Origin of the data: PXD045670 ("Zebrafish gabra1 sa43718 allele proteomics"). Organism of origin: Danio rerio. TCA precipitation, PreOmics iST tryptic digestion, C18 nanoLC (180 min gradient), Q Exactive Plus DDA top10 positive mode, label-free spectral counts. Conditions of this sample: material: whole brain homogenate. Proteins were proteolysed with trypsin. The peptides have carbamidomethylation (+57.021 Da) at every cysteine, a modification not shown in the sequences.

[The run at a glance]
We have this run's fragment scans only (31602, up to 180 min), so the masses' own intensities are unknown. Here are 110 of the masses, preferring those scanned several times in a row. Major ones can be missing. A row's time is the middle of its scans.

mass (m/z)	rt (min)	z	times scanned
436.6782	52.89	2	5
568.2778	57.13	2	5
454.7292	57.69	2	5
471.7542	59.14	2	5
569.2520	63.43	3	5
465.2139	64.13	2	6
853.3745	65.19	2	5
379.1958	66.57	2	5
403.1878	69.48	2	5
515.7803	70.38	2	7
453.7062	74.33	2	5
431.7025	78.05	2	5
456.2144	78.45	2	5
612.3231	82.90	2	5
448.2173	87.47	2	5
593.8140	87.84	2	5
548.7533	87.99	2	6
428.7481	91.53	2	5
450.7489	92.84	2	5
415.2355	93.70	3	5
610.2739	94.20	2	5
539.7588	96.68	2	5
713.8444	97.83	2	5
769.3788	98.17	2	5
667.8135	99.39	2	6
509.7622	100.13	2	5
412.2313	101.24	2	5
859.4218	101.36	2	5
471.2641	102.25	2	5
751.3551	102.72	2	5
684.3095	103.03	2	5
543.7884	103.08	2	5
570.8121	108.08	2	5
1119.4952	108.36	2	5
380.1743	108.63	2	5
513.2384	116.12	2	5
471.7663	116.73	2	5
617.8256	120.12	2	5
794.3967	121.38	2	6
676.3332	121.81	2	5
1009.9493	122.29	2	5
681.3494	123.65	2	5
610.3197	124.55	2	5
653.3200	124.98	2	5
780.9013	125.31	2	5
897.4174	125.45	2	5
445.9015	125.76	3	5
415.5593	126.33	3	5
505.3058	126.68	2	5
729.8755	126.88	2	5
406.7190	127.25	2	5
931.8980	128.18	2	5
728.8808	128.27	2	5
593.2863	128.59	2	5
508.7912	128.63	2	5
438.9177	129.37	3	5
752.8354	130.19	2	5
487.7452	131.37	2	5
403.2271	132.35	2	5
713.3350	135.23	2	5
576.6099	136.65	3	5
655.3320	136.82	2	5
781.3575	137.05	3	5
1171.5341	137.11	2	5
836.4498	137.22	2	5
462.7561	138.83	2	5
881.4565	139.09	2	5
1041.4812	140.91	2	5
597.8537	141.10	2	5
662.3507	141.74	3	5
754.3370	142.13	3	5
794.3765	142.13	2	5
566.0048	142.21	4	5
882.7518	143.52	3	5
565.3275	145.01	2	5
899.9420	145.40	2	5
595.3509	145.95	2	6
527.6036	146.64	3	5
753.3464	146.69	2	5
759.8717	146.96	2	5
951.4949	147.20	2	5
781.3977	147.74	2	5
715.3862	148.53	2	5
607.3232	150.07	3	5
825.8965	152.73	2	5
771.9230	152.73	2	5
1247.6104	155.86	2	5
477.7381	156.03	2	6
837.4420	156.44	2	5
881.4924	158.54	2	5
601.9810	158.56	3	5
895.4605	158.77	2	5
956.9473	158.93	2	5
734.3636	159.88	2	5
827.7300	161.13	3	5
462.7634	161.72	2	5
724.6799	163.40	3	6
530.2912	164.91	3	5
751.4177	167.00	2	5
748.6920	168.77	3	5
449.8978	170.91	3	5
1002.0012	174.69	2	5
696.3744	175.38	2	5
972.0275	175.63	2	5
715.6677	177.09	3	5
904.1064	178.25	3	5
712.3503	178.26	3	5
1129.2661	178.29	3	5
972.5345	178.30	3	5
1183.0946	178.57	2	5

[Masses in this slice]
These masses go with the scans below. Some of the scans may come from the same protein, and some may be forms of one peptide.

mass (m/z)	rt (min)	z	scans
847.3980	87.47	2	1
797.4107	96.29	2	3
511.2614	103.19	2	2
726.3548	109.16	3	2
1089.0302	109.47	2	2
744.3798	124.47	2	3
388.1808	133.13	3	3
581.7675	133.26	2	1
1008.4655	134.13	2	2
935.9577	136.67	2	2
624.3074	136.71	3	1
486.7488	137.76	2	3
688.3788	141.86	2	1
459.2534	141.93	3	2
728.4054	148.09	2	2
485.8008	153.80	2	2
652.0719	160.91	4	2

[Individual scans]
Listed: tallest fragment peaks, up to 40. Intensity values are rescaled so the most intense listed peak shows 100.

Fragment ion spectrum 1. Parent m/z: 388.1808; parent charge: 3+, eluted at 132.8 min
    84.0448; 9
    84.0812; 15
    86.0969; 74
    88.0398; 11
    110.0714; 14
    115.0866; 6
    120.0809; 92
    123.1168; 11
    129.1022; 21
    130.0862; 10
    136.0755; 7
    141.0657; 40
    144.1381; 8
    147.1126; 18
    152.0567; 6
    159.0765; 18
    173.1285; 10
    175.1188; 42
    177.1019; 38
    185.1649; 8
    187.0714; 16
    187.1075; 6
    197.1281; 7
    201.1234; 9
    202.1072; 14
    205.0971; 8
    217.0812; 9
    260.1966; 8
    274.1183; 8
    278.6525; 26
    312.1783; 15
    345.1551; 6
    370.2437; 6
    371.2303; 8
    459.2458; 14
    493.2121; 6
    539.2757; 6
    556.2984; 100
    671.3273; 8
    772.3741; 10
Best match: ADGFTDPFHR, high, 99%
Protein: Far upstream element-binding protein 3 (fubp3, Q5RKQ3)
What each peak is: 88.04 immonium D, 110.07 immonium H, 120.08 immonium F, 159.08 a2+, 175.12 y1+, 177.10 int(GF-CO), 187.07 b2+, 205.10 int(GF), 217.08 int(TD), 278.65 y4++, 312.18 y2+, 459.25 y3+, 539.28 y4-NH3+, 556.30 y4+, 671.33 y5+, 772.37 y6+

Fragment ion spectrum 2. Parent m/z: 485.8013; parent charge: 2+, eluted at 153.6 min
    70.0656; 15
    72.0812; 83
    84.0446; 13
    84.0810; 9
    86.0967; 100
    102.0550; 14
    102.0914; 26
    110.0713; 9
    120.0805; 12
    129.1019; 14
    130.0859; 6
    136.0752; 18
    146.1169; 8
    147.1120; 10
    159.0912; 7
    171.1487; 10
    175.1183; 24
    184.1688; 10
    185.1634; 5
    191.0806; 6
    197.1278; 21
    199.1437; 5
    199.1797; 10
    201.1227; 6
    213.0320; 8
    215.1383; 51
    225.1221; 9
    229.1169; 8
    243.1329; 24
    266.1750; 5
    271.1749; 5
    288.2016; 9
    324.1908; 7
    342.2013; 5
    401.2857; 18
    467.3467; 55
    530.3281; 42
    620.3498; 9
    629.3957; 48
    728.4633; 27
Best match: ELVVEIIR, high, 99%
Protein: Far upstream element-binding protein 3 (fubp3, Q5RKQ3)
What each peak is: 72.08 immonium V, 84.04 immonium E-H2O, 86.10 immonium L/I, 102.06 a1+, 171.15 int(VV-CO), 175.12 y1+, 199.14 int(VV), 201.12 int(VE-CO), 215.14 a2+, 225.12 b2-H2O+, 229.12 int(VE), 243.13 b2+, 271.17 y2-NH3+, 288.20 y2+, 324.19 b3-H2O+, 342.20 b3+, 401.29 y3+, 530.33 y4+, 629.40 y5+, 728.46 y6+

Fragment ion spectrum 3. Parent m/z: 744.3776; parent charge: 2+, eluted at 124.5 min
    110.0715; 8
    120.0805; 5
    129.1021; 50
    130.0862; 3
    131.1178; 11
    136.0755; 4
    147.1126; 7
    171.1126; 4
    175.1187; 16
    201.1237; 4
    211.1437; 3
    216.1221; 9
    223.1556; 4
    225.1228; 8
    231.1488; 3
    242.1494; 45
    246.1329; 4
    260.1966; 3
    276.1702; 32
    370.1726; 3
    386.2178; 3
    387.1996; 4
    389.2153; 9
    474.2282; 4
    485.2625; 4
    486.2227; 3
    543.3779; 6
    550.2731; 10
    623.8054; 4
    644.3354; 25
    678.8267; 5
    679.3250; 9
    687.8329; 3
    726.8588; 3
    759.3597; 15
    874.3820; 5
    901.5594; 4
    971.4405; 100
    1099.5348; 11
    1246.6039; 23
Best match: IQFKPDDGISPDR, high, 99%
Protein: Far upstream element-binding protein 3 (fubp3, Q5RKQ3)
What each peak is: 120.08 immonium F, 171.11 int(GI), 175.12 y1+, 201.12 int(IS), 225.12 b2-NH3+, 242.15 b2+, 276.17 int(FK), 370.17 y3-NH3+, 387.20 y3+, 389.22 b3+, 474.23 y4+, 486.22 y9++, 550.27 y10++, 623.81 y11++, 644.34 y6+, 678.83 y12-H2O++, 679.33 y12-NH3++, 687.83 y12++, 759.36 y7+, 874.38 y8+, 971.44 y9+, 1099.53 y10+, 1246.60 y11+

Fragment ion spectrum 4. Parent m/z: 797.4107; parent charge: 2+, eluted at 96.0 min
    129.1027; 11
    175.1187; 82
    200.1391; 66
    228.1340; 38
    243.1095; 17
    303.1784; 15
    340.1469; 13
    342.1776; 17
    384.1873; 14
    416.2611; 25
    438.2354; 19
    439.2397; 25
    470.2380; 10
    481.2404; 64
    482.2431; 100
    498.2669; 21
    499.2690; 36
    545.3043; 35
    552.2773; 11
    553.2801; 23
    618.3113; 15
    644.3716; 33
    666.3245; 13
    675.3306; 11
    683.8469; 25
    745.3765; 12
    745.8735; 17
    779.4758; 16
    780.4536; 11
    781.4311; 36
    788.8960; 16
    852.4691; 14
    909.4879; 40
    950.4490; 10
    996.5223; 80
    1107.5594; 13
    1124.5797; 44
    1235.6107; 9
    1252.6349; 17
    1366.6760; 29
Best match: NINQQSGAHVELQR, high, 99%
Protein: Far upstream element-binding protein 3 (fubp3, Q5RKQ3)
What each peak is: 175.12 y1+, 200.14 a2+, 228.13 b2+, 243.11 int(NQ), 303.18 y2+, 342.18 b3+, 416.26 y3+, 470.24 b4+, 545.30 y4+, 618.31 y11-NH3++, 644.37 y5+, 675.33 y12-NH3++, 683.85 y12++, 781.43 y6+, 788.90 p-NH3++, 852.47 y7+, 909.49 y8+, 950.45 b9+, 996.52 y9+, 1107.56 y10-NH3+, 1124.58 y10+, 1235.61 y11-NH3+, 1252.63 y11+, 1366.68 y12+

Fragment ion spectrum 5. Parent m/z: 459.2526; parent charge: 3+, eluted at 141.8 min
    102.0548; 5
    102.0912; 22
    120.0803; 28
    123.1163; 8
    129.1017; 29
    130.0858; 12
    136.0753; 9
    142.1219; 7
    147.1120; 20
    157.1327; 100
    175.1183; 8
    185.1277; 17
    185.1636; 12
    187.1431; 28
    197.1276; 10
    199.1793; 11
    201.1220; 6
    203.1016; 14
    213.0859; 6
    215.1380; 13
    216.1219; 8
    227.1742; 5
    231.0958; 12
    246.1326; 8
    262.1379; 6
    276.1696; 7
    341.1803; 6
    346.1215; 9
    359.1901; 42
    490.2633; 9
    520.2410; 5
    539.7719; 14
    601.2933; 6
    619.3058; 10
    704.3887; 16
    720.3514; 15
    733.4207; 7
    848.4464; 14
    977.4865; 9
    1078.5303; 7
Best match: AIITEDFKVPDK, high, 99%
Protein: Far upstream element-binding protein 3 (fubp3, Q5RKQ3)
What each peak is: 102.05 immonium E, 120.08 immonium F, 129.10 y1-H2O+, 130.09 y1-NH3+, 147.11 y1+, 157.13 a2+, 185.13 b2+, 187.14 int(IT-CO), 197.13 int(VP), 199.18 int(II-CO), 203.10 int(TE-CO), 213.09 int(PD), 215.14 int(IT), 227.17 int(II), 231.10 int(TE), 262.14 y2+, 276.17 int(FK), 341.18 y3-H2O+, 346.12 int(TED), 359.19 y3+, 490.26 int(DFKV), 520.24 int(EDFK), 539.77 y9++, 733.42 y6+, 848.45 y7+, 977.49 y8+, 1078.53 y9+

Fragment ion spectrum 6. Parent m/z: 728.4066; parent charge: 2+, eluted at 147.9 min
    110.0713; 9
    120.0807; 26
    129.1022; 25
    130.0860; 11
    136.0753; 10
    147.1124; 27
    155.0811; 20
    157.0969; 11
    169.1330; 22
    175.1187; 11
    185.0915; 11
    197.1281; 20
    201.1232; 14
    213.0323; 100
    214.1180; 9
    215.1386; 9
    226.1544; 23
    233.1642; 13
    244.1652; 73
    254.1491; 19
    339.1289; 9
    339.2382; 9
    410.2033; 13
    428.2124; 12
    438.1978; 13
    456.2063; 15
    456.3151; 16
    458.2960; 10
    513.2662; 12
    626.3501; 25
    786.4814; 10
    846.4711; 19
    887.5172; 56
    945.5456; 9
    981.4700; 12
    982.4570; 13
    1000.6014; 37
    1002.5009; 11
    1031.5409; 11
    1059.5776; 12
Best match: LSGTAPTDLKDLPK, low, 60% or VDDVTIIQNTIPK, very low, 5%
Protein: Twinfilin-1 (twf1b, Q6DKF4), if the peptide is right
What each peak is for the leading candidate: 129.10 y1-H2O+, 130.09 y1-NH3+, 147.11 y1+, 201.12 b2+, 226.15 y2-H2O+, 244.17 y2+, 339.24 y3-H2O+

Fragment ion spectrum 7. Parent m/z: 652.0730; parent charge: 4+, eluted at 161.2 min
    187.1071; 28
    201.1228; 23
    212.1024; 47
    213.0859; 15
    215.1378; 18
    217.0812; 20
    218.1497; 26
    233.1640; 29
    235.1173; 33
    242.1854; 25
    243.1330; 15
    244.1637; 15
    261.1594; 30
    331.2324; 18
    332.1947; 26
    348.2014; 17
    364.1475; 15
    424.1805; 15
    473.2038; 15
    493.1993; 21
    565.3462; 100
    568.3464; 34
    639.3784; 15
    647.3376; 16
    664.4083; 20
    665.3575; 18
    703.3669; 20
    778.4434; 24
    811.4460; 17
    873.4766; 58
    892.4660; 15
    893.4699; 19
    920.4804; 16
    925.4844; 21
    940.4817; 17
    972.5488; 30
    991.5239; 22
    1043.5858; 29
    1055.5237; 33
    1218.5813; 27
Best match: LKPNPDLM(ox)FTDVYDEM(ox)VPHIAK, high, 99%
Protein: 2-oxoisovalerate dehydrogenase subunit alpha (bckdha, Q4VBU0)
What each peak is: 201.12 y2-NH3+, 218.15 y2+, 242.19 b2+, 331.23 y3+, 348.20 int(PHI), 364.15 int(FTD), 424.18 int(PNPD), 473.20 int(PDLM(ox)), 565.35 y5+, 664.41 y6+, 665.36 b6+, 778.44 b7+, 811.45 y7+, 925.48 b8+, 940.48 y8+, 991.52 y9-CH4SO+, 1055.52 y9+, 1218.58 y10+

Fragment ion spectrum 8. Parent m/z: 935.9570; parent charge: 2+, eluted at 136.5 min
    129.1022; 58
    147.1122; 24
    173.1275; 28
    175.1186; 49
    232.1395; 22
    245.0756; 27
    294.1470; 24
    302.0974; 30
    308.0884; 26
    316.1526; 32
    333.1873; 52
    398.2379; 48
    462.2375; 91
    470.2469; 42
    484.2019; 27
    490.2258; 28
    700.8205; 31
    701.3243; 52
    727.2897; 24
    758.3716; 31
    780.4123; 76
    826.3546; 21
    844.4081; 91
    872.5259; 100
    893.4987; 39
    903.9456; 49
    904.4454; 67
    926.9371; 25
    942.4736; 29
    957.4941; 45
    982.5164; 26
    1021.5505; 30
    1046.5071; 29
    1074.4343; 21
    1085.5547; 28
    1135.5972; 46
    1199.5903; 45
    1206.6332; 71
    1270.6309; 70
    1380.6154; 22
Best match: SLDEGVANQLGAM(ox)VHGTR, high, 99%
Protein: Far upstream element-binding protein 3 (fubp3, Q5RKQ3)
What each peak is: 173.13 a2+, 175.12 y1+, 302.10 int(DEG), 316.15 b3+, 333.19 y3+, 470.25 y4+, 484.20 b5-H2O+, 780.41 y8-CH4SO+, 844.41 y8+, 893.50 y9-CH4SO+, 957.49 y9+, 1021.55 y10-CH4SO+, 1085.55 y10+, 1135.60 y11-CH4SO+, 1199.59 y11+, 1206.63 y12-CH4SO+, 1270.63 y12+

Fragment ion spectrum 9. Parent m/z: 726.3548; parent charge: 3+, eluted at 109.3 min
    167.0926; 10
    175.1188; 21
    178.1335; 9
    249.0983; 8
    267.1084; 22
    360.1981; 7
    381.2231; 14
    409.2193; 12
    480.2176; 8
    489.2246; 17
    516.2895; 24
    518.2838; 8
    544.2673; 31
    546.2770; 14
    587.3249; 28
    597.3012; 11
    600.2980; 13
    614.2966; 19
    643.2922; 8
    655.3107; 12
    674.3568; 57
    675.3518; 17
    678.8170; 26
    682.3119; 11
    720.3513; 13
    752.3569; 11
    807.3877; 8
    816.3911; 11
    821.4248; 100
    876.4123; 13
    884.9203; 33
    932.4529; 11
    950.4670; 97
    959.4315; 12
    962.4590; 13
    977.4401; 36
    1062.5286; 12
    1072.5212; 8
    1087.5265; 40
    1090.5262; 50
Best match: LTGHHETSNIHEFSAGVANR, high, 99%
Protein: Glutamine synthetase (glula, Q7T2P7)
What each peak is: 175.12 y1+, 249.10 int(HE-H2O), 267.11 int(HE), 360.20 y3+, 381.22 a4+, 409.22 b4+, 480.22 b9-H2O++, 489.22 b9++, 516.29 y5+, 518.28 a5+, 544.27 y10++, 546.28 b5+, 587.32 y6+, 614.30 b11++, 674.36 y7+, 678.82 b12++, 720.35 p-H2O+++, 752.36 b13++, 807.39 y15-H2O++, 816.39 y15++, 821.42 y8+, 876.41 y16-NH3++, 884.92 y16++, 932.45 y9-H2O+, 950.47 y9+, 959.43 b9-H2O+, 977.44 b9+, 1062.53 a10+, 1072.52 b10-H2O+, 1087.53 y10+, 1090.53 b10+

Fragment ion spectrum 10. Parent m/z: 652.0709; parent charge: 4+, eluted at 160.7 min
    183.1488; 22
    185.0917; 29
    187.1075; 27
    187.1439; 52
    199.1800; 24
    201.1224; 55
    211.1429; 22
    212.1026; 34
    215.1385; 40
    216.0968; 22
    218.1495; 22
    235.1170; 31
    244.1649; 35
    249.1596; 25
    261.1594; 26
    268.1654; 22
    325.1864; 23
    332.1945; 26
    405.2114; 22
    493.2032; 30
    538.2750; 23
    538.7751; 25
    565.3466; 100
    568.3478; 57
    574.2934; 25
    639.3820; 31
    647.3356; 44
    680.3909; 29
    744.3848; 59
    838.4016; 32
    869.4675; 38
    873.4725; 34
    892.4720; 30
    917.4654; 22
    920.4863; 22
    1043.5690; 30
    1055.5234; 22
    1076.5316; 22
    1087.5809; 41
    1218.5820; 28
Same precursor as scan 7. Recurring here: scan 7's y2+, y5+, y9+ and y10+.
Best match: LKPNPDLM(ox)FTDVYDEM(ox)VPHIAK, low, 60%
Protein: 2-oxoisovalerate dehydrogenase subunit alpha (bckdha, Q4VBU0), if the peptide is right
What each peak is: 201.12 y2-NH3+, 218.15 y2+, 565.35 y5+, 1055.52 y9+, 1218.58 y10+

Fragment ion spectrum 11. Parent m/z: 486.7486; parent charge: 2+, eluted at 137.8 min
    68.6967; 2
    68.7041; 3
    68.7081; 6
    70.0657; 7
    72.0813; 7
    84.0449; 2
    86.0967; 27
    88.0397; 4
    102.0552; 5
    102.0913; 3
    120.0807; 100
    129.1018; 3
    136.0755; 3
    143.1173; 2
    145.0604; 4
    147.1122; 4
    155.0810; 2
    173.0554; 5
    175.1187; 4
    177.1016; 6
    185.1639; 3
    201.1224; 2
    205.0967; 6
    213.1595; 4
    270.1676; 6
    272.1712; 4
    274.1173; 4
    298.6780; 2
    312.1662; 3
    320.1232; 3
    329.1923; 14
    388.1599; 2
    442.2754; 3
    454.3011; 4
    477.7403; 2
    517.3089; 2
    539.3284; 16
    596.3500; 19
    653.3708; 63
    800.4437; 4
Best match: DGFGGPLGPR, high, 99%
Protein: Far upstream element-binding protein 3 (fubp3, Q5RKQ3)
What each peak is: 70.07 immonium P, 86.10 immonium L/I, 88.04 a1+, 120.08 immonium F, 145.06 a2+, 155.08 int(GP), 173.06 b2+, 175.12 y1+, 177.10 int(GF-CO), 205.10 int(GF), 270.17 y5++, 272.17 y2+, 298.68 y6++, 312.17 y3-NH3+, 320.12 b3+, 329.19 y3+, 442.28 y4+, 477.74 p-H2O++, 539.33 y5+, 596.35 y6+, 653.37 y7+, 800.44 y8+

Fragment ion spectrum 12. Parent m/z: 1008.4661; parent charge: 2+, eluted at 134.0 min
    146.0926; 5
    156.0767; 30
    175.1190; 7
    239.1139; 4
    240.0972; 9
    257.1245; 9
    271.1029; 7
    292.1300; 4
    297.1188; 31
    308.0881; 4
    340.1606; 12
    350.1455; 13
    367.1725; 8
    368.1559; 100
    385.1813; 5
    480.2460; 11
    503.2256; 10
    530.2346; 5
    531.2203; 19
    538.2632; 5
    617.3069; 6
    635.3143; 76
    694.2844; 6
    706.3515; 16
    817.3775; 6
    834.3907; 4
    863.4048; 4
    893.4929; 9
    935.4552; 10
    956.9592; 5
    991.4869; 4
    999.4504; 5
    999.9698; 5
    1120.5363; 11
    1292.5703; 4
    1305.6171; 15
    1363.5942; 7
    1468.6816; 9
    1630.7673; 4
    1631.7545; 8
Best match: QQGAYYGQGQTQAPGLPDH, high, 99%
Protein: Far upstream element-binding protein 3 (fubp3, Q5RKQ3)
What each peak is: 156.08 y1+, 239.11 b2-H2O+, 240.10 b2-NH3+, 257.12 b2+, 271.10 y2+, 292.13 int(GAY), 297.12 b3-NH3+, 350.15 y3-H2O+, 367.17 b4-H2O+, 368.16 y3+, 385.18 b4+, 480.25 int(PGLPD), 530.23 b5-H2O+, 531.22 b5-NH3+, 538.26 y5+, 617.31 y6-H2O+, 635.31 y6+, 694.28 b6-NH3+, 706.35 y7+, 817.38 y8-NH3+, 935.46 y9+, 999.45 p-H2O++, 1120.54 y11+, 1292.57 b12-H2O+, 1305.62 y13+, 1363.59 b13-H2O+, 1468.68 y14+, 1630.77 b16-H2O+, 1631.75 y15+

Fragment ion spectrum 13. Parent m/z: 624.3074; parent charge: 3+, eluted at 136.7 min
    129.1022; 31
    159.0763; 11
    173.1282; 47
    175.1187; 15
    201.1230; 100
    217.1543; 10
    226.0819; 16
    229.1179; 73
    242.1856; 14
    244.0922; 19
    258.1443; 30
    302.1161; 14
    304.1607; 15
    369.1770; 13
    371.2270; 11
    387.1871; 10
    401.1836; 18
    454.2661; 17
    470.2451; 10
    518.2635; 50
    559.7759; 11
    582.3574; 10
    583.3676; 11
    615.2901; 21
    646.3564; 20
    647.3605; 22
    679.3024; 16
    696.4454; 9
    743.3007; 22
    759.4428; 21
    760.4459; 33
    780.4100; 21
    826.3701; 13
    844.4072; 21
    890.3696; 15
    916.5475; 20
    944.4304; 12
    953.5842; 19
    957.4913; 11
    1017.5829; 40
The same neutral mass as scan 8, at another charge and at about the same time. Recurring here: scan 8's y1+, y4+, y8+ and y9+.
Best match: SLDEGVANQLGAM(ox)VHGTR, fairly high, 90%
Protein: Far upstream element-binding protein 3 (fubp3, Q5RKQ3)
What each peak is: 173.13 a2+, 175.12 y1+, 201.12 b2+, 470.25 y4+, 780.41 y8-CH4SO+, 844.41 y8+, 957.49 y9+

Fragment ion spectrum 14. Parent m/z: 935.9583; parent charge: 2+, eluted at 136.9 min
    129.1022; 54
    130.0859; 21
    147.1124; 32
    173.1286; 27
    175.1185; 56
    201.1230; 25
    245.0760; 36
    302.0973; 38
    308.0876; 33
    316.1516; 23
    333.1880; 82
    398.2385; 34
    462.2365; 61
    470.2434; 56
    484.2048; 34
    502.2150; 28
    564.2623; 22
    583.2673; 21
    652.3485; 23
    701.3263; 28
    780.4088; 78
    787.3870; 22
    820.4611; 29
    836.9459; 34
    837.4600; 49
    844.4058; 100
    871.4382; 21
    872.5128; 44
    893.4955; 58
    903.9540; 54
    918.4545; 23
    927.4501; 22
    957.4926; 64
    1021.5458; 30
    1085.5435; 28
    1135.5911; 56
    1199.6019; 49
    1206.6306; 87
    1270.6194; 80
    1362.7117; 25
The same neutral mass as scan 13, at another charge and at about the same time. Shared peaks include scan 13's b2+, y1+, y4+, y8+ and y9+.
Best match: SLDEGVANQLGAM(ox)VHGTR, high, 99%
Protein: Far upstream element-binding protein 3 (fubp3, Q5RKQ3)
What each peak is: 173.13 a2+, 175.12 y1+, 201.12 b2+, 245.08 int(DE), 302.10 int(DEG), 316.15 b3+, 333.19 y3+, 470.24 y4+, 484.20 b5-H2O+, 502.22 b5+, 583.27 b6-H2O+, 652.35 y6-CH4SO+, 780.41 y8-CH4SO+, 787.39 y7+, 844.41 y8+, 893.50 y9-CH4SO+, 903.95 p-CH4SO++, 927.45 p-NH3++, 957.49 y9+, 1021.55 y10-CH4SO+, 1085.54 y10+, 1135.59 y11-CH4SO+, 1199.60 y11+, 1206.63 y12-CH4SO+, 1270.62 y12+

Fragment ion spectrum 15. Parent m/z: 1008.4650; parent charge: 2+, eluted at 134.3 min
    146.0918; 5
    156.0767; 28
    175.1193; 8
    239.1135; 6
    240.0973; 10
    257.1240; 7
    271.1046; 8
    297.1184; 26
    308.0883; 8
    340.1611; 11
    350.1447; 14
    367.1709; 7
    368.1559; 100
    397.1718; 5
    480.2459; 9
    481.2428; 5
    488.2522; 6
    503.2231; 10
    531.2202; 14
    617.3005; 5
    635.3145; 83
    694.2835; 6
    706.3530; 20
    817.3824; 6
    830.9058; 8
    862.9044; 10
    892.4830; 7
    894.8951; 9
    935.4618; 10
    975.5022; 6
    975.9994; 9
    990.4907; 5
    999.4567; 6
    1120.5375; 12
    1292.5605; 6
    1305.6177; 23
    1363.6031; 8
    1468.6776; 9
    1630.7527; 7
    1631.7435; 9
The same precursor as scan 12 and at about the same time. Recurring here: that scan's y3+, y6+, y7+, y9+, y11+, y13+, y14+ and y15+.
Best match: QQGAYYGQGQTQAPGLPDH, high, 99%
Protein: Far upstream element-binding protein 3 (fubp3, Q5RKQ3)
What each peak is: 156.08 y1+, 239.11 b2-H2O+, 240.10 b2-NH3+, 257.12 b2+, 271.10 y2+, 297.12 b3-NH3+, 350.14 y3-H2O+, 367.17 b4-H2O+, 368.16 y3+, 480.25 int(PGLPD), 481.24 y4+, 531.22 b5-NH3+, 617.30 y6-H2O+, 635.31 y6+, 694.28 b6-NH3+, 706.35 y7+, 817.38 y8-NH3+, 935.46 y9+, 999.46 p-H2O++, 1120.54 y11+, 1292.56 b12-H2O+, 1305.62 y13+, 1363.60 b13-H2O+, 1468.68 y14+, 1630.75 b16-H2O+, 1631.74 y15+

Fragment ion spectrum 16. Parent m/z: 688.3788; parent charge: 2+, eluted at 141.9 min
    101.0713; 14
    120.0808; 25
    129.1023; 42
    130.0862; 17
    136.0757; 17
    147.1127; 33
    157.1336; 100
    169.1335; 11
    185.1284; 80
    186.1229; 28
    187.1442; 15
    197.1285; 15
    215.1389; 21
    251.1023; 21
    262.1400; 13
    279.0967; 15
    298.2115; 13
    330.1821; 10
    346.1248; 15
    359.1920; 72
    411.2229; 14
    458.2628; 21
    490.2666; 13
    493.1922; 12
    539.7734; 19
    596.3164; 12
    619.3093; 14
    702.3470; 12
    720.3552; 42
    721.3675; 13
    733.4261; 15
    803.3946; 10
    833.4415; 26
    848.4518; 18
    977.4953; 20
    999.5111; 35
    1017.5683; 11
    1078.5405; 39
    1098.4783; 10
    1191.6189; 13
The same neutral mass as scan 5, in a different charge state and at about the same time. The peaks in common include that scan's y1+, y2+, y3+, y6+, y7+, y8+, y9+ and y9++.
Best match: AIITEDFKVPDK, high, 99%
Protein: Far upstream element-binding protein 3 (fubp3, Q5RKQ3)
What each peak is: 120.08 immonium F, 129.10 y1-H2O+, 130.09 y1-NH3+, 147.11 y1+, 157.13 a2+, 169.13 int(VP-CO), 185.13 b2+, 187.14 int(IT-CO), 197.13 int(VP), 215.14 int(IT), 262.14 y2+, 298.21 b3+, 346.12 int(TED), 359.19 y3+, 458.26 y4+, 490.27 int(DFKV), 493.19 int(TEDF), 539.77 y9++, 596.32 y10++, 733.43 y6+, 848.45 y7+, 977.50 y8+, 1017.57 b9+, 1078.54 y9+, 1191.62 y10+

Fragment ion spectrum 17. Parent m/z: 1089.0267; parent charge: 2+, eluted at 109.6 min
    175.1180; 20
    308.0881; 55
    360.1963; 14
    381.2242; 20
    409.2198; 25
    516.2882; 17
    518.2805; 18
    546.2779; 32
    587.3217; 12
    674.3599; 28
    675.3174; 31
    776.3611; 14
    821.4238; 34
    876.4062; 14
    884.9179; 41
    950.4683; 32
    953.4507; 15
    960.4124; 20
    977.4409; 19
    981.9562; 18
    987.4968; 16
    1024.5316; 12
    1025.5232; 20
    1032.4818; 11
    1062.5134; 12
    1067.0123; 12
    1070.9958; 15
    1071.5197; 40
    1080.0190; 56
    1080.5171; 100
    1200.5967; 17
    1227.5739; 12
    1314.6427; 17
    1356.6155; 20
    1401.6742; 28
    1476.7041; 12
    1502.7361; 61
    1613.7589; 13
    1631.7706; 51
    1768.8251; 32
Same neutral mass as scan 9, at another charge and at about the same time. Shared peaks include that scan's y1+, y3+, y5+, y6+, y7+, y8+, y9+ and y16++.
Best match: LTGHHETSNIHEFSAGVANR, high, 99%
Protein: Glutamine synthetase (glula, Q7T2P7)
What each peak is: 175.12 y1+, 360.20 y3+, 381.22 a4+, 409.22 b4+, 516.29 y5+, 518.28 a5+, 546.28 b5+, 587.32 y6+, 674.36 y7+, 675.32 b6+, 776.36 b7+, 821.42 y8+, 876.41 y16-NH3++, 884.92 y16++, 950.47 y9+, 953.45 y17++, 960.41 b9-NH3+, 977.44 b9+, 981.96 y18++, 1032.48 y19++, 1080.02 p-H2O++, 1080.52 p-NH3++, 1200.60 y11+, 1227.57 b11+, 1314.64 y12+, 1356.62 b12+, 1401.67 y13+, 1502.74 y14+, 1613.76 y15-H2O+, 1631.77 y15+, 1768.83 y16+

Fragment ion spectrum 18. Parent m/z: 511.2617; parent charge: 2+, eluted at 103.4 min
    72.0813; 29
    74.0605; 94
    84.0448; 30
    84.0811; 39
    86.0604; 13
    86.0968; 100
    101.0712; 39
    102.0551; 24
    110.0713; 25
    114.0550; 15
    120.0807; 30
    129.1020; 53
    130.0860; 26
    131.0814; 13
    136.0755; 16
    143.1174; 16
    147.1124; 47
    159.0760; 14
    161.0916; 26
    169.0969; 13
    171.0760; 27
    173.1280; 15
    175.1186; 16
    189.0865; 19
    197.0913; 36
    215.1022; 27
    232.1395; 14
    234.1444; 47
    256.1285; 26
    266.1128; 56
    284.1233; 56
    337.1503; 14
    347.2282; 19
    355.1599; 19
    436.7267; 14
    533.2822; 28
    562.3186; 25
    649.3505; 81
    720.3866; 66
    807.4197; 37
Best match: (ac)-ATSASSQLSK, high, 99%
Protein: Glutamine synthetase (glula, Q7T2P7)
What each peak is: 74.06 immonium T, 84.04 immonium Q-NH3, 84.08 immonium K-NH3, 86.06 a1+, 86.10 immonium L/I, 101.07 immonium Q, 114.06 b1+, 129.10 y1-H2O+, 130.09 y1-NH3+, 131.08 int(SA-CO), 147.11 y1+, 159.08 int(SA), 161.09 int(TS-CO), 171.08 int(TS-H2O), 189.09 int(TS), 197.09 b2-H2O+, 215.10 b2+, 234.14 y2+, 284.12 b3-H2O+, 347.23 y3+, 355.16 b4-H2O+, 562.32 y5+, 649.35 y6+, 720.39 y7+, 807.42 y8+

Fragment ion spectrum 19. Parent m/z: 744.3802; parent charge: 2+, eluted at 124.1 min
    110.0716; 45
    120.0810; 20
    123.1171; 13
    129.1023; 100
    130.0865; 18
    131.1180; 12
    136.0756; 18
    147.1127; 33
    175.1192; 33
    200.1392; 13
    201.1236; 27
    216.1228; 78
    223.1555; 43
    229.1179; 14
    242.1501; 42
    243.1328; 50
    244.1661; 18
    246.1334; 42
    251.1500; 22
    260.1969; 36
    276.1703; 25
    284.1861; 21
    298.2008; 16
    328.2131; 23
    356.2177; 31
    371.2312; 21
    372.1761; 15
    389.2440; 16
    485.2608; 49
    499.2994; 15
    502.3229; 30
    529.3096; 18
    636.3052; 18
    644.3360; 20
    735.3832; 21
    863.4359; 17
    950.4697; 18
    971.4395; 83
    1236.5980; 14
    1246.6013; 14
The same precursor as scan 3 and at about the same time. Shared peaks include that scan's b2+, y1+, y6+, y9+ and y11+.
Best match: IQFKPDDGISPDR, fairly high, 90%
Protein: Far upstream element-binding protein 3 (fubp3, Q5RKQ3)
What each peak is: 120.08 immonium F, 175.12 y1+, 242.15 b2+, 499.30 b4-H2O+, 644.34 y6+, 971.44 y9+, 1246.60 y11+

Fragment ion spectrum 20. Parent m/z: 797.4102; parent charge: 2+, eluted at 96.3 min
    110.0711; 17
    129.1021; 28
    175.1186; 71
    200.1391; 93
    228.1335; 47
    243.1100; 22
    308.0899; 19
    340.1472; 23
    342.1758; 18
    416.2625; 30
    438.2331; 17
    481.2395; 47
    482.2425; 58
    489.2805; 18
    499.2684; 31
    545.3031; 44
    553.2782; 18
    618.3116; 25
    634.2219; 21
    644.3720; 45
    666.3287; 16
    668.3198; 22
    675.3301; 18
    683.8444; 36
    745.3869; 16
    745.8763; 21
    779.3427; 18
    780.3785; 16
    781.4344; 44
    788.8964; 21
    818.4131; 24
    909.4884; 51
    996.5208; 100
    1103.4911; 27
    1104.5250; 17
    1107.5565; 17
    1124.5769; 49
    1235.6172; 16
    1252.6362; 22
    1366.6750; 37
The same precursor as scan 4 and at about the same time. The peaks in common include that scan's y5+, y6+, y8+, y9+, y10+, y11+, y12+ and y12++.
Best match: NINQQSGAHVELQR, high, 99%
Protein: Far upstream element-binding protein 3 (fubp3, Q5RKQ3)
What each peak is: 110.07 immonium H, 175.12 y1+, 200.14 a2+, 228.13 b2+, 243.11 int(NQ), 342.18 b3+, 416.26 y3+, 545.30 y4+, 618.31 y11-NH3++, 644.37 y5+, 675.33 y12-NH3++, 683.84 y12++, 781.43 y6+, 788.90 p-NH3++, 909.49 y8+, 996.52 y9+, 1107.56 y10-NH3+, 1124.58 y10+, 1235.62 y11-NH3+, 1252.64 y11+, 1366.68 y12+

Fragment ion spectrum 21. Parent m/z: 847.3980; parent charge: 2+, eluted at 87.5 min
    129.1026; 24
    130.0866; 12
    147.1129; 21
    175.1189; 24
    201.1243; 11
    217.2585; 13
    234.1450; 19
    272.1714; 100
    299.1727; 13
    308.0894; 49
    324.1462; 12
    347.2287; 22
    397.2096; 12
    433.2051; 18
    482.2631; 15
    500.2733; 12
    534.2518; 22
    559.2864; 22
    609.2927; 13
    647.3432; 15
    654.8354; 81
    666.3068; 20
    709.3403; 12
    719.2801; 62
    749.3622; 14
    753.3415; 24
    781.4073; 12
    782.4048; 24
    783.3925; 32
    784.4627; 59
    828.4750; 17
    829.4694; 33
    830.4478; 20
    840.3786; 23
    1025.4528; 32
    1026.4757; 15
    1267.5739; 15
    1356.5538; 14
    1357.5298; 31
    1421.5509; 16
Best match: LGQQNQGQSSGPDYSK, fairly high, 90%
Protein: Far upstream element-binding protein 3 (fubp3, Q5RKQ3)
What each peak is: 129.10 y1-H2O+, 130.09 y1-NH3+, 147.11 y1+, 234.15 y2+, 299.17 b3+, 397.21 y3+, 609.29 y5+, 666.31 y6+, 753.34 y7+, 840.38 y8+, 1025.45 y10+, 1267.57 y12+

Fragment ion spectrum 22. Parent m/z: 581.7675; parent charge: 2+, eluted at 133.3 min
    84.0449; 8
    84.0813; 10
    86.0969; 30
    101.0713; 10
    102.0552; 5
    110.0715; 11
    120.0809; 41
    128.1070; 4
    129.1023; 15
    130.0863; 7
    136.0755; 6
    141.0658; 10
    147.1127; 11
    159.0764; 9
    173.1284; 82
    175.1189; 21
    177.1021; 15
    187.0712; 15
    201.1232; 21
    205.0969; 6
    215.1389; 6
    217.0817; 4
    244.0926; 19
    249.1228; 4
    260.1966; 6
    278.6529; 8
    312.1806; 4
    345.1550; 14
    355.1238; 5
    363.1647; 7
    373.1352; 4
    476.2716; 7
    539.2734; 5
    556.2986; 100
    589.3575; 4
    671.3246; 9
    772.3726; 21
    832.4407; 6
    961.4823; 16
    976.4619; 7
Same neutral mass as scan 1, at another charge and at about the same time. Recurring here: that scan's b2+, y1+, y2+, y4+, y5+ and y6+.
Best match: ADGFTDPFHR, high, 99%
Protein: Far upstream element-binding protein 3 (fubp3, Q5RKQ3)
What each peak is: 110.07 immonium H, 120.08 immonium F, 159.08 a2+, 175.12 y1+, 177.10 int(GF-CO), 187.07 b2+, 205.10 int(GF), 217.08 int(TD), 244.09 b3+, 249.12 int(FT), 312.18 y2+, 539.27 y4-NH3+, 556.30 y4+, 671.32 y5+, 772.37 y6+, 976.46 y8+
Likely also present: TVEDQLSEIK, charge 2, m/z 581.30; its peaks: 147.11 y1+, 201.12 b2+, 260.20 y2+, 476.27 y4+, 589.36 y5+, 832.44 y7+, 961.48 y8+

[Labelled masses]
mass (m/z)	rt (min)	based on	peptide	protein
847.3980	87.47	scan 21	LGQQNQGQSSGPDYSK	fubp3
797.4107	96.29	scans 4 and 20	NINQQSGAHVELQR	fubp3
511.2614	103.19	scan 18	(ac)-ATSASSQLSK	glula
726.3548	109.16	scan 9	LTGHHETSNIHEFSAGVANR	glula
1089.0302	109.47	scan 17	LTGHHETSNIHEFSAGVANR	glula
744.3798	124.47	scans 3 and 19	IQFKPDDGISPDR	fubp3
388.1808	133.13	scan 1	ADGFTDPFHR	fubp3
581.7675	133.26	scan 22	ADGFTDPFHR	fubp3
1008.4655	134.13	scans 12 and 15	QQGAYYGQGQTQAPGLPDH	fubp3
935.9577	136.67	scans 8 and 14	SLDEGVANQLGAM(ox)VHGTR	fubp3
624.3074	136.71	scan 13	SLDEGVANQLGAM(ox)VHGTR	fubp3
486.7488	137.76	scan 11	DGFGGPLGPR	fubp3
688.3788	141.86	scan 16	AIITEDFKVPDK	fubp3
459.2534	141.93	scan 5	AIITEDFKVPDK	fubp3
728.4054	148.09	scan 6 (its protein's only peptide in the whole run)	LSGTAPTDLKDLPK (uncertain)	twf1b, if the peptide is right (rests on one peptide)
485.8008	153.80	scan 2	ELVVEIIR	fubp3
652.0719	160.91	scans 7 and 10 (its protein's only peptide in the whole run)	LKPNPDLM(ox)FTDVYDEM(ox)VPHIAK	bckdha (rests on one peptide)

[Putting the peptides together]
- Scans 1, 2, 3, 4, 5, 8, 11, 12, 13, 14, 15, 16, 19, 20, 21 and 22: 9 peptides of Far upstream element-binding protein 3 (fubp3, Q5RKQ3). These scans cover residues 21-30, 64-93, 232-239, 292-304, 333-342, 384-397, 504-519 and 554-572 of its 572 residues.
- Scans 9, 17 and 18: 2 peptides of Glutamine synthetase (glula, Q7T2P7). These scans cover residues 2-11 and 300-319 of its 371 residues.